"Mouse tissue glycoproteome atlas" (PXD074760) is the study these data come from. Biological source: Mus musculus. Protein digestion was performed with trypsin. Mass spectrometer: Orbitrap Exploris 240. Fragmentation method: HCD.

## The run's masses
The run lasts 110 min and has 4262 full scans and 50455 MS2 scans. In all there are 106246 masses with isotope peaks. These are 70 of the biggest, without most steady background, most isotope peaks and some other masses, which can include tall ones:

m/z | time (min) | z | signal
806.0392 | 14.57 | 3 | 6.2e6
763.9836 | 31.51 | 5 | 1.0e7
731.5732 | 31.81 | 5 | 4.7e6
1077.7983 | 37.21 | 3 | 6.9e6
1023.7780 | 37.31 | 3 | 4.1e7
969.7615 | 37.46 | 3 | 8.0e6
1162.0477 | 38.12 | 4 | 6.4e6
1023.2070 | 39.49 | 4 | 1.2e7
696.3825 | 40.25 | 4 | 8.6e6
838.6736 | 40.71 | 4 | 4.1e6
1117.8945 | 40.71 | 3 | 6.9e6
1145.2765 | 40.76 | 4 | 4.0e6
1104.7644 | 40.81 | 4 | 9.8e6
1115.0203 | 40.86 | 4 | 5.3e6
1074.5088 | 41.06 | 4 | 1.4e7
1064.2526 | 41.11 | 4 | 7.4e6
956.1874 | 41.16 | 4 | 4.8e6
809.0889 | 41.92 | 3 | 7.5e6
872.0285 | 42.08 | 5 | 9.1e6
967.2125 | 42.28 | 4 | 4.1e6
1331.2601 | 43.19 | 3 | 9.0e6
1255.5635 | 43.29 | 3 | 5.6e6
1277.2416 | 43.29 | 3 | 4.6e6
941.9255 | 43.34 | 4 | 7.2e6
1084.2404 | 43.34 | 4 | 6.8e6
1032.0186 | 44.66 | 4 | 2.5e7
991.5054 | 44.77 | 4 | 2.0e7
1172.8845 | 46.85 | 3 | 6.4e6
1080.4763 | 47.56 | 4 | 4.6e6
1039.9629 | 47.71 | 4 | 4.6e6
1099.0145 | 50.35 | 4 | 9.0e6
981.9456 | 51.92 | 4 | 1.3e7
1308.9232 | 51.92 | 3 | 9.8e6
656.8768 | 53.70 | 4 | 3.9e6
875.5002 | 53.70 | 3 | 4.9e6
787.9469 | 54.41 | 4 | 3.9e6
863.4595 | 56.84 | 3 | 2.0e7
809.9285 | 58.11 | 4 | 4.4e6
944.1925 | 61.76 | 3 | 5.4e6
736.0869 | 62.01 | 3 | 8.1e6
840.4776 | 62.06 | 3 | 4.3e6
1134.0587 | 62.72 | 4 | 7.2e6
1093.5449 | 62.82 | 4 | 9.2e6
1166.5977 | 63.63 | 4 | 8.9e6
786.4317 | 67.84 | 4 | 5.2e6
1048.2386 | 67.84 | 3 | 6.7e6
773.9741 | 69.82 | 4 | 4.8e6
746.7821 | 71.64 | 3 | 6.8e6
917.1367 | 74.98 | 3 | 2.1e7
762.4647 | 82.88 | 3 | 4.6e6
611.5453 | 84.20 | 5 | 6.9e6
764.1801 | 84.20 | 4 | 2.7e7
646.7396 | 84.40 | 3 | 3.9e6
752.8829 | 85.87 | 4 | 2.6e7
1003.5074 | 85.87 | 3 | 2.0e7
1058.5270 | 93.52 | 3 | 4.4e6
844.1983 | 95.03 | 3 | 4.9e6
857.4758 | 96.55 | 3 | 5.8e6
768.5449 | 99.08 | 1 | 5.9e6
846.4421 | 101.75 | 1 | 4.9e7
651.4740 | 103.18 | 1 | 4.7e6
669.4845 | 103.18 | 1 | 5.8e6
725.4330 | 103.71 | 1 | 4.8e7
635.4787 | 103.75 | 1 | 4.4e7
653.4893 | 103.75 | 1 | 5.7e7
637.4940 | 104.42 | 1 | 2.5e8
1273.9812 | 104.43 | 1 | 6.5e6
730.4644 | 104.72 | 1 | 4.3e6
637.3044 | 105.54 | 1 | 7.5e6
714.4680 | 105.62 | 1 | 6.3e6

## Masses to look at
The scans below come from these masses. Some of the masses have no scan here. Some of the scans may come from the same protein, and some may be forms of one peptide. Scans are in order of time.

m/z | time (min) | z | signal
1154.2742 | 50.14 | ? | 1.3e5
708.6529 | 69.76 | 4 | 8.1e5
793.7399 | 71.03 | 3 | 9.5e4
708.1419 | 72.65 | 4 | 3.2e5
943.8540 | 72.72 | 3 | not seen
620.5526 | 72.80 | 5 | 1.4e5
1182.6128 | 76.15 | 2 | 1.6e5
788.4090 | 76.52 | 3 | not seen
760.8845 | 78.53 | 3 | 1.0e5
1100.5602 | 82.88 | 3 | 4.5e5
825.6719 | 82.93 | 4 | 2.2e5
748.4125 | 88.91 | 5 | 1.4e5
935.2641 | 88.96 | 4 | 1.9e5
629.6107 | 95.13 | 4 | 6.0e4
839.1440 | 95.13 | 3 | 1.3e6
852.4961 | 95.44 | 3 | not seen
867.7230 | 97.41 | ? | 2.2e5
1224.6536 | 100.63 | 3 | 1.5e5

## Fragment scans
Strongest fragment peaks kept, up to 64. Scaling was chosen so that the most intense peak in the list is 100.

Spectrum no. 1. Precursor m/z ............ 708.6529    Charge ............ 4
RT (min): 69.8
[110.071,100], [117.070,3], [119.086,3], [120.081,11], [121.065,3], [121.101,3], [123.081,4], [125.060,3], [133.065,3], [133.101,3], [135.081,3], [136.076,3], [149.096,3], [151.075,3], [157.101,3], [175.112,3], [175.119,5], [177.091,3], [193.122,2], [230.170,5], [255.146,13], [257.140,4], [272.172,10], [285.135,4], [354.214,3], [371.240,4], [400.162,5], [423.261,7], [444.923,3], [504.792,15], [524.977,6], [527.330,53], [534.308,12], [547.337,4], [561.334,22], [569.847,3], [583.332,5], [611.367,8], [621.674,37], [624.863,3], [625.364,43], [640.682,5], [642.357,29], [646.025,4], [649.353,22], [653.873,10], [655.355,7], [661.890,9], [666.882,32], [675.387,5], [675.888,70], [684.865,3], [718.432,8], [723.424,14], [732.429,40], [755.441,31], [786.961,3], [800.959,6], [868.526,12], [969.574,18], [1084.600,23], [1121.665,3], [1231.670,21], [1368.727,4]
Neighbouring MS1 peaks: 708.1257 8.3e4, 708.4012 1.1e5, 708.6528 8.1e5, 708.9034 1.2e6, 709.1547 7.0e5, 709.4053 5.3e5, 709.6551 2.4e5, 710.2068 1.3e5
Labelled peaks:
m/z 110.071: imm. H
m/z 120.081: imm. F
m/z 136.076: imm. Y
m/z 175.119: y1
m/z 230.170: tag ion
m/z 255.146: y2-NH3
m/z 257.140: int. HF-CO
m/z 272.172: y2
m/z 285.135: int. HF
m/z 354.214: y3-NH3
m/z 371.240: y3
m/z 400.162: int. HFD
m/z 423.261: b3^2+
m/z 504.792: b4^2+
m/z 527.330: y5
m/z 534.308: b9^3+
m/z 561.334: b5^2+
m/z 583.332: b10^3+
m/z 621.674: b11^3+
m/z 625.364: b6^2+
m/z 642.357: y6
m/z 655.355: b12^3+
m/z 666.882: b7-H2O^2+
m/z 675.888: b7^2+
m/z 684.865: y12^2+
m/z 723.424: b8-H2O^2+
m/z 732.429: b8^2+
m/z 755.441: y7
m/z 800.959: b9^2+
m/z 868.526: y8
m/z 969.574: y9
m/z 1084.600: y10
m/z 1121.665: b5
m/z 1231.670: y11
m/z 1368.727: y12
Rank 1: [TMT6plex]-EK[TMT6plex]EYLQTLHFDTLLDGVVPR
Match confidence: high

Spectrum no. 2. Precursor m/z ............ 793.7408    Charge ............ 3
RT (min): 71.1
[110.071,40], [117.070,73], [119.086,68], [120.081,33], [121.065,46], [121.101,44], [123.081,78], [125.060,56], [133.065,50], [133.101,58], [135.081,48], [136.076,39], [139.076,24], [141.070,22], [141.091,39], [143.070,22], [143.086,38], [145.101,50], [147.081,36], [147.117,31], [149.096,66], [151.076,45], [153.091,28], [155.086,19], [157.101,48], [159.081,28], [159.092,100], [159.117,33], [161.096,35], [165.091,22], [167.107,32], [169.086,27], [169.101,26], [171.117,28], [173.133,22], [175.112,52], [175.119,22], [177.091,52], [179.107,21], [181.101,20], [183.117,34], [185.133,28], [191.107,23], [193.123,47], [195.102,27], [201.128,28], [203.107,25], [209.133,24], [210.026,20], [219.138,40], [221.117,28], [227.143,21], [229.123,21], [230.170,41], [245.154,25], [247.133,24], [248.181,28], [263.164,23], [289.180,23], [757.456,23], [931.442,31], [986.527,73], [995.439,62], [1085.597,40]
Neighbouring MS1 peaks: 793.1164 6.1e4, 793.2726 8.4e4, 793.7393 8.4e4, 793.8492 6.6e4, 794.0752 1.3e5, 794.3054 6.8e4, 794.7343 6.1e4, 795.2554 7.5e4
Labelled peaks:
m/z 159.092: imm. W
m/z 175.119: y1
m/z 230.170: tag ion
m/z 757.456: y6
m/z 931.442: b7-CH4SO
m/z 986.527: y9
m/z 995.439: b7
m/z 1085.597: y10
Rank 1: [TMT6plex]-M[Oxidation]VMESGDWLVGGDLQVLER
Match confidence: medium
Not ruled out: [TMT6plex]-MVM[Oxidation]ESGDWLVGGDLQVLER [very low]
These differ only in where the modification sits.

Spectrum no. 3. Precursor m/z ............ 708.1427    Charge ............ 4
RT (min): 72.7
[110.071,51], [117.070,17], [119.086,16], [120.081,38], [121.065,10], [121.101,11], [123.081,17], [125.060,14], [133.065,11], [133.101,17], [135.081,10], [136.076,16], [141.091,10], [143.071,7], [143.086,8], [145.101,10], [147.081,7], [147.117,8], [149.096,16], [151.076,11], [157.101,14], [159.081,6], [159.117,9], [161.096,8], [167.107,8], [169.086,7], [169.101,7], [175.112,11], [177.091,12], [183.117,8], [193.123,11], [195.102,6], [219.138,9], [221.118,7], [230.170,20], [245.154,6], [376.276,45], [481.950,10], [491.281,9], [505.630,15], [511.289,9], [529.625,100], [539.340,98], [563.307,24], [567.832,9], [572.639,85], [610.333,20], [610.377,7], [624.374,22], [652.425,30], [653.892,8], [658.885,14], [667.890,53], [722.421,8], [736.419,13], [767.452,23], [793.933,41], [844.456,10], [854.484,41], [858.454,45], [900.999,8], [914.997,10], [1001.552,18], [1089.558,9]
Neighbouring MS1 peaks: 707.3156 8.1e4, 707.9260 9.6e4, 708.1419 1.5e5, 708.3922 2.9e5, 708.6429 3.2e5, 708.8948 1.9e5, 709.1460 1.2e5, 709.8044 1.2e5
Labelled peaks:
m/z 110.071: imm. H
m/z 120.081: imm. F
m/z 136.076: imm. Y
m/z 230.170: tag ion
m/z 376.276: y1
m/z 491.281: b10^3+
m/z 511.289: b6^2+
m/z 529.625: b11^3+
m/z 539.340: y2
m/z 567.832: b7^2+
m/z 572.639: b12^3+
m/z 610.333: b13^3+
m/z 624.374: b8^2+
m/z 652.425: y3
m/z 658.885: b9-H2O^2+
m/z 667.890: b9^2+
m/z 736.419: b10^2+
m/z 767.452: y4
m/z 793.933: b11^2+
m/z 854.484: y5
m/z 858.454: b12^2+
m/z 914.997: b13^2+
m/z 1001.552: y6
m/z 1089.558: b16^2+
Rank 1: [TMT6plex]-MIIYRDLISHDELFSDIYK[TMT6plex]
Match confidence: high

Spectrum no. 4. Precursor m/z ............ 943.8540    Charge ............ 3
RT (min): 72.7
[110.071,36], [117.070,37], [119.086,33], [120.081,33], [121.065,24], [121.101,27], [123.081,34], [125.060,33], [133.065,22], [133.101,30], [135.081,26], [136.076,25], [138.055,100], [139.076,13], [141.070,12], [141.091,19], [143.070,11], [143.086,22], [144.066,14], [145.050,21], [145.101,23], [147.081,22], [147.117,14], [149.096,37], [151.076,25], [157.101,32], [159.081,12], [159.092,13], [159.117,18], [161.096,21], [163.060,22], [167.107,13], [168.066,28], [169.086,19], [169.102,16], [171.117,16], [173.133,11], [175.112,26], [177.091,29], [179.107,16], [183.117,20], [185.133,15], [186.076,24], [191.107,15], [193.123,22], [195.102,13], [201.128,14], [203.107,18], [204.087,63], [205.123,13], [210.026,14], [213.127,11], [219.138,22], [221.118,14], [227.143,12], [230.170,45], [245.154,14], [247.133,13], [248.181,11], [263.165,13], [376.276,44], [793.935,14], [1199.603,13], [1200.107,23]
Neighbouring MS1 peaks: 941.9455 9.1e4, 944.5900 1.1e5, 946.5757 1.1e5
Labelled peaks:
m/z 110.071: imm. H
m/z 120.081: imm. F
m/z 136.076: imm. Y
m/z 230.170: tag ion
m/z 376.276: y1
m/z 793.935: b11^2+
Rank 1: [TMT6plex]-MIIYRDLISHDELFSDIYK[TMT6plex]
Match confidence: low

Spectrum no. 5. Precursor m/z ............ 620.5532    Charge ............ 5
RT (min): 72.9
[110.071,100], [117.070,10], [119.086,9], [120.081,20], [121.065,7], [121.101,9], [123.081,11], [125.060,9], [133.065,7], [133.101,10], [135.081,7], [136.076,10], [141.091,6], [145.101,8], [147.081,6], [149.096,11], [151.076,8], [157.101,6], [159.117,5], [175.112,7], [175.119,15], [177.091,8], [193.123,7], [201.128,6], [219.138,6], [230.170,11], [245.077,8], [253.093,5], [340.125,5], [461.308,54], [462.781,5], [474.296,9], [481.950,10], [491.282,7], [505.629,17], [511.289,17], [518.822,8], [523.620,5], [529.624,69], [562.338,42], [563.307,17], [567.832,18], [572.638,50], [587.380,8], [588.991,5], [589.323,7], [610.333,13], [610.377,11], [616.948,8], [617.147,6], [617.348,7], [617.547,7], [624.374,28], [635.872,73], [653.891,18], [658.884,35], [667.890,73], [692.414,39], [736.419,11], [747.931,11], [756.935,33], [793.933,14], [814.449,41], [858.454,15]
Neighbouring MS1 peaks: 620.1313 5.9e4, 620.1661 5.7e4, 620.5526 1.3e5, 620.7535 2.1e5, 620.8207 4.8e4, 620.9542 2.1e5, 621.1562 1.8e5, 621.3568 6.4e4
Compared with scan 3, this peptide measures about 269.19 Da heavier. The peaks in common include that scan's b9^2+, b10^2+, b10^3+, b11^2+, b11^3+, b12^2+, b12^3+ and b13^3+.
Labelled peaks:
m/z 110.071: imm. H
m/z 120.081: imm. F
m/z 136.076: imm. Y
m/z 175.119: y1
m/z 230.170: tag ion
m/z 245.077: int. DE
m/z 253.093: int. HD
m/z 340.125: int. SHD
m/z 461.308: y5^2+
m/z 474.296: b2
m/z 491.282: b10^3+
m/z 511.289: b6^2+
m/z 518.822: y6^2+
m/z 529.624: b11^3+
m/z 562.338: y7^2+
m/z 567.832: b7^2+
m/z 572.638: b12^3+
m/z 587.380: b3
m/z 588.991: y12^3+
m/z 589.323: y12^3+ 13C
m/z 610.333: b13^3+
m/z 616.948: precursor-H2O^5+
m/z 617.147: precursor-NH3^5+
m/z 617.348: precursor-NH3^5+ 13C
m/z 617.547: precursor-NH3^5+ 13C2
m/z 624.374: b8^2+
m/z 635.872: y8^2+
m/z 658.884: b9-H2O^2+
m/z 667.890: b9^2+
m/z 692.414: y9^2+
m/z 736.419: b10^2+
m/z 747.931: y10-H2O^2+
m/z 756.935: y10^2+
m/z 793.933: b11^2+
m/z 814.449: y11^2+
m/z 858.454: b12^2+
Rank 1: [TMT6plex]-MIIYRDLISHDELFSDIYK[TMT6plex]IR
Match confidence: high

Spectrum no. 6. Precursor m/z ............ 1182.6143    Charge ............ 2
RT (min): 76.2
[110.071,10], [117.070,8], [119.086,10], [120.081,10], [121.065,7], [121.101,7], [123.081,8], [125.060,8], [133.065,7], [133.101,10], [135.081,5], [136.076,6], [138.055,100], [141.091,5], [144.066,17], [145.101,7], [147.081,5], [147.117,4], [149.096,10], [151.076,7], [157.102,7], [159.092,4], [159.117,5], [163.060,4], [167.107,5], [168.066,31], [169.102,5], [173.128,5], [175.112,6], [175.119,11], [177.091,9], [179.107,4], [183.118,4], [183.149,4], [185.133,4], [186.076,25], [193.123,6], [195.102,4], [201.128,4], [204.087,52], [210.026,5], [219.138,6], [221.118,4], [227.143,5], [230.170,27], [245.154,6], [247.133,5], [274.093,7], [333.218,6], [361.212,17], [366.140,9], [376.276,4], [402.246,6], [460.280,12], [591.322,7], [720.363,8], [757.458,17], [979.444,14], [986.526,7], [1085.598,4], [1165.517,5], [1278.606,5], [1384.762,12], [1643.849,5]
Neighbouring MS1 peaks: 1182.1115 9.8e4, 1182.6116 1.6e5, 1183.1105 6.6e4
Labelled peaks:
m/z 159.092: imm. W
m/z 175.119: y1
m/z 230.170: tag ion
m/z 333.218: a1
m/z 361.212: b1
m/z 460.280: b2
m/z 591.322: b3
m/z 720.363: b4
m/z 757.458: y6
m/z 979.444: b7
m/z 986.526: y9
m/z 1085.598: y10
m/z 1165.517: b8
m/z 1278.606: b9
m/z 1384.762: y12
m/z 1643.849: y15
Rank 1: [TMT6plex]-MVMESGDWLVGGDLQVLER at M+1
Match confidence: high

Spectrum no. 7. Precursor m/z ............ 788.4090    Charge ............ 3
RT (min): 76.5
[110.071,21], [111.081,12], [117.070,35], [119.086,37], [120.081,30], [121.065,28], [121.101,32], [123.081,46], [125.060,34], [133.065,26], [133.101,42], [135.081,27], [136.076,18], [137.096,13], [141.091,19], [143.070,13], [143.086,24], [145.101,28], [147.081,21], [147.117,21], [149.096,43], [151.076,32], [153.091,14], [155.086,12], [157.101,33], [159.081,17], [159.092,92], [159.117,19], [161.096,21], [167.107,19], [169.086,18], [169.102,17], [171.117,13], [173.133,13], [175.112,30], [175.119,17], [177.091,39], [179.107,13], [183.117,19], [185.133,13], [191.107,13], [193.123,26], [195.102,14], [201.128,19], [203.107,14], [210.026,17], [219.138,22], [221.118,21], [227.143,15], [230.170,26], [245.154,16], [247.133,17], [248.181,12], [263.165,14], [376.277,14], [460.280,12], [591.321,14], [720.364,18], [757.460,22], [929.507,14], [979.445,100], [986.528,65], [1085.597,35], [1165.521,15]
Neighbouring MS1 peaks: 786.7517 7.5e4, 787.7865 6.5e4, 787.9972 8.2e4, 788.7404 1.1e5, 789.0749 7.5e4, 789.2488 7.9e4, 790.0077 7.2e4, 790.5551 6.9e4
Labelled peaks:
m/z 159.092: imm. W
m/z 175.119: y1
m/z 230.170: tag ion
m/z 460.280: b2
m/z 591.321: b3
m/z 720.364: b4
m/z 757.460: y6
m/z 929.507: y8
m/z 979.445: b7
m/z 986.528: y9
m/z 1085.597: y10
m/z 1165.521: b8
Rank 1: [TMT6plex]-MVMESGDWLVGGDLQVLER
Match confidence: high

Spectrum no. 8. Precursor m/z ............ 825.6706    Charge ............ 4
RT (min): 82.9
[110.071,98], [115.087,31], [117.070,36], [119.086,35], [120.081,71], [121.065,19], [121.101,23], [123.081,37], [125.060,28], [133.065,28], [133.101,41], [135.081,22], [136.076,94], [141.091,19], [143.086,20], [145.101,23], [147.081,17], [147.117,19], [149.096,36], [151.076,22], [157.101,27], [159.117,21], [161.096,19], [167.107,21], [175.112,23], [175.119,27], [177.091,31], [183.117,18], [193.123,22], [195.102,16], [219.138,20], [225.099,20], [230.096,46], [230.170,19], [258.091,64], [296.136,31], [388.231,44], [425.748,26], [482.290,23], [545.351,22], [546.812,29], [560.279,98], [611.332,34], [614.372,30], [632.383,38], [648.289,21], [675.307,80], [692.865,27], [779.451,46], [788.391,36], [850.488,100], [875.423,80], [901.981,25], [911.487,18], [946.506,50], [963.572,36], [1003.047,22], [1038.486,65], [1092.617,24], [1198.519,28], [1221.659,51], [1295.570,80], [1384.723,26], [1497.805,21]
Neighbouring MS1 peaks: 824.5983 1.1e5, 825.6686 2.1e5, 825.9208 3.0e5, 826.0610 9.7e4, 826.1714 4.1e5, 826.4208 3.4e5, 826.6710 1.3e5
Labelled peaks:
m/z 110.071: imm. H
m/z 120.081: imm. F
m/z 136.076: imm. Y
m/z 175.119: y1
m/z 225.099: int. SH
m/z 230.096: int. PC[Carbamidomethyl]-CO
m/z 230.170: tag ion
m/z 258.091: int. PC[Carbamidomethyl]
m/z 296.136: int. SHA
m/z 388.231: y3
m/z 545.351: b3
m/z 560.279: y5
m/z 614.372: b4-H2O
m/z 632.383: b4
m/z 648.289: y11^2+
m/z 675.307: y6
m/z 779.451: b5
m/z 788.391: y7
m/z 850.488: b6
m/z 875.423: y8
m/z 901.981: b14-H2O^2+
m/z 946.506: b15^2+
m/z 963.572: b7
m/z 1003.047: b16^2+
m/z 1038.486: y9
m/z 1092.617: b8
m/z 1198.519: y10
m/z 1221.659: b9
m/z 1295.570: y11
m/z 1384.723: b10
m/z 1497.805: b11
Rank 1: [TMT6plex]-TTISFALEEYLVSHAIPC[Carbamidomethyl]YSLDGDNVR
Match confidence: high

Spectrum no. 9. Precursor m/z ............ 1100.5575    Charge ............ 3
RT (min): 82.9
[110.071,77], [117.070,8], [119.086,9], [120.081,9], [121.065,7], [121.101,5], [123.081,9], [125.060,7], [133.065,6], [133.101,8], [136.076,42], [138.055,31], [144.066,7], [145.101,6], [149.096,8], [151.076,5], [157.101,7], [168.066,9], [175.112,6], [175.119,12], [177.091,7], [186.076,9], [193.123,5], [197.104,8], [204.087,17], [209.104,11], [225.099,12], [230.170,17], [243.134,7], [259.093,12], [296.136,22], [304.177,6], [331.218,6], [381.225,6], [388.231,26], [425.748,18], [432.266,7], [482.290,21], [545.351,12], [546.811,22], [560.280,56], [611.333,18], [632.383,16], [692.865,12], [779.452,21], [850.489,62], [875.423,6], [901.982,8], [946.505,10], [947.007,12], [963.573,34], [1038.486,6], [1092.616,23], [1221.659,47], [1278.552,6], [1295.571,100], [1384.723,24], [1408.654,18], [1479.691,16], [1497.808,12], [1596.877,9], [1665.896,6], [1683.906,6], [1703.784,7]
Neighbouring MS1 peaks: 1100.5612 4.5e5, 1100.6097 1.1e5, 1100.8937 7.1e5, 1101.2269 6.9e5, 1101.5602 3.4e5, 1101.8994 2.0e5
The same neutral mass as scan 8, at another charge and at about the same time. Recurring here: that scan's b11, b15^2+, y1, y3, y5, y8, y9 and y11.
Labelled peaks:
m/z 110.071: imm. H
m/z 120.081: imm. F
m/z 136.076: imm. Y
m/z 175.119: y1
m/z 197.104: int. SH-CO
m/z 209.104: int. HA
m/z 225.099: int. SH
m/z 230.170: tag ion
m/z 243.134: int. LE
m/z 259.093: int. EE
m/z 296.136: int. SHA
m/z 331.218: b1
m/z 388.231: y3
m/z 432.266: b2
m/z 545.351: b3
m/z 560.280: y5
m/z 632.383: b4
m/z 779.452: b5
m/z 850.489: b6
m/z 875.423: y8
m/z 901.982: b14-H2O^2+
m/z 946.505: b15^2+
m/z 947.007: b15^2+ 13C
m/z 963.573: b7
m/z 1038.486: y9
m/z 1092.616: b8
m/z 1221.659: b9
m/z 1278.552: y11-NH3
m/z 1295.571: y11
m/z 1384.723: b10
m/z 1408.654: y12
m/z 1479.691: y13
m/z 1497.808: b11
m/z 1596.877: b12
m/z 1665.896: b13-H2O
m/z 1683.906: b13
m/z 1703.784: y15
Rank 1: [TMT6plex]-TTISFALEEYLVSHAIPC[Carbamidomethyl]YSLDGDNVR
Match confidence: high

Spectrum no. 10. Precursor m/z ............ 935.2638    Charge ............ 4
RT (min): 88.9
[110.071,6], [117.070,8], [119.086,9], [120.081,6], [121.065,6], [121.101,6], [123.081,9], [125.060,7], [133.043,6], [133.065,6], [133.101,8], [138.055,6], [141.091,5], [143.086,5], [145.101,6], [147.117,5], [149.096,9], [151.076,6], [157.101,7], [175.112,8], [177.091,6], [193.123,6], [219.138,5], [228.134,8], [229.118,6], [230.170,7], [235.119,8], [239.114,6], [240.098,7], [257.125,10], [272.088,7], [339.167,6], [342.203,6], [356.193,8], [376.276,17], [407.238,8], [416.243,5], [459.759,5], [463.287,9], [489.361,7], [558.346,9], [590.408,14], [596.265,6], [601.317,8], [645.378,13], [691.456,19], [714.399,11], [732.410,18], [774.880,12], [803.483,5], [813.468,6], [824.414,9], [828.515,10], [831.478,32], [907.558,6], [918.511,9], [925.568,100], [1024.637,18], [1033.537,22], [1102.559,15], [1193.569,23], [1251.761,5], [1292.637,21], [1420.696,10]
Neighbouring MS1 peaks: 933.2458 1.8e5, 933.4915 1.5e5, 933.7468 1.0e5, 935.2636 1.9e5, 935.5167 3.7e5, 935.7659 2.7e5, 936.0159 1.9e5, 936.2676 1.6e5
Labelled peaks:
m/z 110.071: imm. H
m/z 133.043: imm. C(cam)
m/z 228.134: int. NL
m/z 229.118: int. VE
m/z 230.170: tag ion
m/z 235.119: int. PH
m/z 239.114: int. HT
m/z 257.125: int. QQ
m/z 342.203: int. VEL
m/z 356.193: int. VQQ
m/z 376.276: y1
m/z 463.287: y6^2+
m/z 489.361: y2
m/z 558.346: b3
m/z 590.408: y3
m/z 645.378: b4
m/z 691.456: y4
m/z 714.399: b5-H2O
m/z 732.410: b5
m/z 803.483: a6
m/z 813.468: b6-H2O
m/z 828.515: y5
m/z 831.478: b6
m/z 907.558: y6-H2O
m/z 918.511: b7
m/z 925.568: y6
m/z 1024.637: y7
m/z 1033.537: b8
m/z 1193.569: b9
m/z 1251.761: y9
m/z 1292.637: b10
m/z 1420.696: b11
Rank 1: [TMT6plex]-TNLSSVSDC[Carbamidomethyl]VQQVVELLQEQNIVPHTTIK[TMT6plex]
Match confidence: high

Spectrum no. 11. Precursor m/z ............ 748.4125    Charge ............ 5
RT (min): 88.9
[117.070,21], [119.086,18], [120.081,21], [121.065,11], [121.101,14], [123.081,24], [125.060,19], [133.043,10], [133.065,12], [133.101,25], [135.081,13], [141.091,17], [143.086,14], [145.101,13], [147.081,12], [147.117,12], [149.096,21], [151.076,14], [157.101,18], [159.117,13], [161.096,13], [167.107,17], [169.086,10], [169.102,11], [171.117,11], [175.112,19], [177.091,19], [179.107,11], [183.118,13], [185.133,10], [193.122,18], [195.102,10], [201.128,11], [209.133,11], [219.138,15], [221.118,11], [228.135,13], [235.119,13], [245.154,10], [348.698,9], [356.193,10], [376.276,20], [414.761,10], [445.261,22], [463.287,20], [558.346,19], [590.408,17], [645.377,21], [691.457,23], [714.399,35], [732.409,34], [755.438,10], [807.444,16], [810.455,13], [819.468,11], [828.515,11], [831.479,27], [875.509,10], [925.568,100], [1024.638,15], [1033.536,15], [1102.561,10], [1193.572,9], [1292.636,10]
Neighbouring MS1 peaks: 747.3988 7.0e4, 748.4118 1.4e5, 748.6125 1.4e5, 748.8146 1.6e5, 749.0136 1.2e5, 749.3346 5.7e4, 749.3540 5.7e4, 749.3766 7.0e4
Same neutral mass as scan 10, in a different charge state and at about the same time. Recurring here: that scan's b10, y1, y3, y4, y5, y6, y6^2+ and y7.
Labelled peaks:
m/z 133.043: imm. C(cam)
m/z 228.135: int. NL
m/z 235.119: int. PH
m/z 356.193: int. VQQ
m/z 376.276: y1
m/z 414.761: y5^2+
m/z 445.261: b2
m/z 463.287: y6^2+
m/z 558.346: b3
m/z 590.408: y3
m/z 645.377: b4
m/z 691.457: y4
m/z 714.399: b5-H2O
m/z 732.409: b5
m/z 810.455: y12-NH3^2+
m/z 828.515: y5
m/z 831.479: b6
m/z 875.509: y13^2+
m/z 925.568: y6
m/z 1024.638: y7
m/z 1033.536: b8
m/z 1193.572: b9
m/z 1292.636: b10
Rank 1: [TMT6plex]-TNLSSVSDC[Carbamidomethyl]VQQVVELLQEQNIVPHTTIK[TMT6plex]
Match confidence: high

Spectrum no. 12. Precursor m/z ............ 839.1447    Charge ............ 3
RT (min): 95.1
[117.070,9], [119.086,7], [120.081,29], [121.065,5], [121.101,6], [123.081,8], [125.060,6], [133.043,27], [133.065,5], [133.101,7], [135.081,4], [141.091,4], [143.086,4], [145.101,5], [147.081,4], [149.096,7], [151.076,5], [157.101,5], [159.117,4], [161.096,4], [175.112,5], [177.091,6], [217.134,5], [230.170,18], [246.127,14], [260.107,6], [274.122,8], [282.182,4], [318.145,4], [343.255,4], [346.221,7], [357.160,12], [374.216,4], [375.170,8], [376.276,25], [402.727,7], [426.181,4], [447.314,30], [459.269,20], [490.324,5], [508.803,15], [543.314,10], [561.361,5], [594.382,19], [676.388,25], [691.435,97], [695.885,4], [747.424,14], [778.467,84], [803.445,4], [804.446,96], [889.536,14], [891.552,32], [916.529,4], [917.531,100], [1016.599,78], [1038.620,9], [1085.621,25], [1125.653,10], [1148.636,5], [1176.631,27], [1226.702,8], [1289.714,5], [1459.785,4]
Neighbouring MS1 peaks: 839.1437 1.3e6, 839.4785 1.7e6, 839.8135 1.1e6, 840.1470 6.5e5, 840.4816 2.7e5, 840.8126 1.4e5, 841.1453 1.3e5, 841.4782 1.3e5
Labelled peaks:
m/z 120.081: imm. F
m/z 133.043: imm. C(cam)
m/z 230.170: tag ion
m/z 246.127: int. C[Carbamidomethyl]I-CO
m/z 260.107: int. VC[Carbamidomethyl]
m/z 274.122: int. C[Carbamidomethyl]I
m/z 343.255: b1
m/z 346.221: y4^2+
m/z 357.160: int. C[Carbamidomethyl]IT-H2O
m/z 375.170: int. C[Carbamidomethyl]IT
m/z 376.276: y1
m/z 447.314: y2
m/z 490.324: b2
m/z 561.361: b3
m/z 594.382: y3
m/z 676.388: b4
m/z 691.435: y4
m/z 747.424: b5
m/z 778.467: y5
m/z 804.446: b6
m/z 889.536: a7
m/z 891.552: y6
m/z 917.531: b7
m/z 1016.599: b8
m/z 1038.620: y7
m/z 1125.653: y8
m/z 1148.636: a9
m/z 1176.631: b9
m/z 1226.702: y9
m/z 1289.714: b10
m/z 1459.785: b12-H2O
Rank 1: [TMT6plex]-LFADAGLVC[Carbamidomethyl]ITSFISPFAK[TMT6plex]
Match confidence: high

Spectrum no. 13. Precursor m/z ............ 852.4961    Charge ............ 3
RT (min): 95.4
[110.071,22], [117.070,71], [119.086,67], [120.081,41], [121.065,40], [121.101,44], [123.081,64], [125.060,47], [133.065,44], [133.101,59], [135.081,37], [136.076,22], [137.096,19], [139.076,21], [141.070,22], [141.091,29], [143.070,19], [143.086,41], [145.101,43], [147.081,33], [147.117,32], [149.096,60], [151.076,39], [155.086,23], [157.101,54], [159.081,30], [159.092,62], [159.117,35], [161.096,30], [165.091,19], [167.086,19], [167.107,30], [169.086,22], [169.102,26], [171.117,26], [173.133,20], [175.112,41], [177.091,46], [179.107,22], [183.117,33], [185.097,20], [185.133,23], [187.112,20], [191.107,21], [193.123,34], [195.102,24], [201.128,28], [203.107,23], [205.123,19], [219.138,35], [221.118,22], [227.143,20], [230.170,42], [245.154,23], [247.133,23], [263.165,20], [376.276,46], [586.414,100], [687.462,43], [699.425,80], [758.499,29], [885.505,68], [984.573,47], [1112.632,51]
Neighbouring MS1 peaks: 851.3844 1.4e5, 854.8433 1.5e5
Labelled peaks:
m/z 159.092: imm. W
m/z 230.170: tag ion
m/z 376.276: y1
m/z 586.414: y3
m/z 687.462: y4
m/z 699.425: b4
m/z 758.499: y5
m/z 885.505: b5
m/z 984.573: b6
m/z 1112.632: b7
Rank 1: [TMT6plex]-LDLQWVQILSEGWATPLK[TMT6plex]
Match confidence: fairly high

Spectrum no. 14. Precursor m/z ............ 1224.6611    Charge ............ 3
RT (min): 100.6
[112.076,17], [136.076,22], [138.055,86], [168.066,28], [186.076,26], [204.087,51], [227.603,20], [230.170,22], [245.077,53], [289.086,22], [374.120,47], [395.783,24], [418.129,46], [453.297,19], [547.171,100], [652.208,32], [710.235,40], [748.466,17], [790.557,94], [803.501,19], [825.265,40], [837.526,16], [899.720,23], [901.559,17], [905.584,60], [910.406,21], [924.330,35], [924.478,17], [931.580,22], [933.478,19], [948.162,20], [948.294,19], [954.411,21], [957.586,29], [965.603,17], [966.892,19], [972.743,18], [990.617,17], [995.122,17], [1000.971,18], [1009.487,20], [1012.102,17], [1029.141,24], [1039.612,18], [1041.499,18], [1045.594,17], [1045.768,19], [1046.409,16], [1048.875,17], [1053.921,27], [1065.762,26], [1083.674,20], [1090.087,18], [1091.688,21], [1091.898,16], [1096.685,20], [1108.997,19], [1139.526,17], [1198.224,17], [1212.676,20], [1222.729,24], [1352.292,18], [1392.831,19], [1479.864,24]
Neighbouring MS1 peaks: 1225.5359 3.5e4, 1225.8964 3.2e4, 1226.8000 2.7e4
Labelled peaks:
m/z 136.076: imm. Y
m/z 230.170: tag ion
m/z 289.086: b2
m/z 374.120: int. DEE
m/z 395.783: y3^2+
m/z 418.129: b3
m/z 547.171: b4
m/z 710.235: b5
m/z 790.557: y3
m/z 825.265: b6
m/z 924.330: b7
Rank 1: [Acetyl]-MDEEYDVIVLGTGLTEC[Carbamidomethyl]ILSGIMSVNGK[TMT6plex]K[TMT6plex]
Match confidence: fairly high

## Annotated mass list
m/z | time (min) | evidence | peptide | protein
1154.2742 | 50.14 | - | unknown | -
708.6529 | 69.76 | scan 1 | [TMT6plex]-EK[TMT6plex]EYLQTLHFDTLLDGVVPR | Papss2
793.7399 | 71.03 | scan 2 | [TMT6plex]-M[Oxidation]VMESGDWLVGGDLQVLER (site uncertain) | Papss2
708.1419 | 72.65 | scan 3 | [TMT6plex]-MIIYRDLISHDELFSDIYK[TMT6plex] | Tpt1
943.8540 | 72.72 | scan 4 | [TMT6plex]-MIIYRDLISHDELFSDIYK[TMT6plex] (uncertain) | Tpt1, if the peptide is right
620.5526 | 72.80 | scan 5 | [TMT6plex]-MIIYRDLISHDELFSDIYK[TMT6plex]IR | Tpt1
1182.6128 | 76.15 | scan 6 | [TMT6plex]-MVMESGDWLVGGDLQVLER at M+1 | Papss2
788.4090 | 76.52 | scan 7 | [TMT6plex]-MVMESGDWLVGGDLQVLER | Papss2
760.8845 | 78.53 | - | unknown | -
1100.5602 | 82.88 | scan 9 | [TMT6plex]-TTISFALEEYLVSHAIPC[Carbamidomethyl]YSLDGDNVR | Papss2
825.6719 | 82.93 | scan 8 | [TMT6plex]-TTISFALEEYLVSHAIPC[Carbamidomethyl]YSLDGDNVR | Papss2
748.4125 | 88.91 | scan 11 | [TMT6plex]-TNLSSVSDC[Carbamidomethyl]VQQVVELLQEQNIVPHTTIK[TMT6plex] | Papss2
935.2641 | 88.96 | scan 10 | [TMT6plex]-TNLSSVSDC[Carbamidomethyl]VQQVVELLQEQNIVPHTTIK[TMT6plex] | Papss2
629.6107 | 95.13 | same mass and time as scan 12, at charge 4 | [TMT6plex]-LFADAGLVC[Carbamidomethyl]ITSFISPFAK[TMT6plex] | Papss2
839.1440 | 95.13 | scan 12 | [TMT6plex]-LFADAGLVC[Carbamidomethyl]ITSFISPFAK[TMT6plex] | Papss2
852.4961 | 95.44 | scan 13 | [TMT6plex]-LDLQWVQILSEGWATPLK[TMT6plex] | Papss2
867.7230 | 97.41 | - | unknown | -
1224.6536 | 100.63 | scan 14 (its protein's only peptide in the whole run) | [Acetyl]-MDEEYDVIVLGTGLTEC[Carbamidomethyl]ILSGIMSVNGK[TMT6plex]K[TMT6plex] | Gdi1 (rests on one peptide)

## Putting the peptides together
- Scans 1, 2, 6, 7, 8, 9, 10, 11, 12 and 13: 6 peptides of Bifunctional 3'-phosphoadenosine 5'-phosphosulfate synthase 2 (Papss2, O88428). These scans cover residues 57-83, 110-128, 195-223, 253-270, 275-294 and 364-382 of its 621 residues.
- Scans 3 and 5: 2 peptides of Translationally-controlled tumor protein (Tpt1, P63028). These scans cover residues 1-21 of its 172 residues. Scan 4 may belong here too.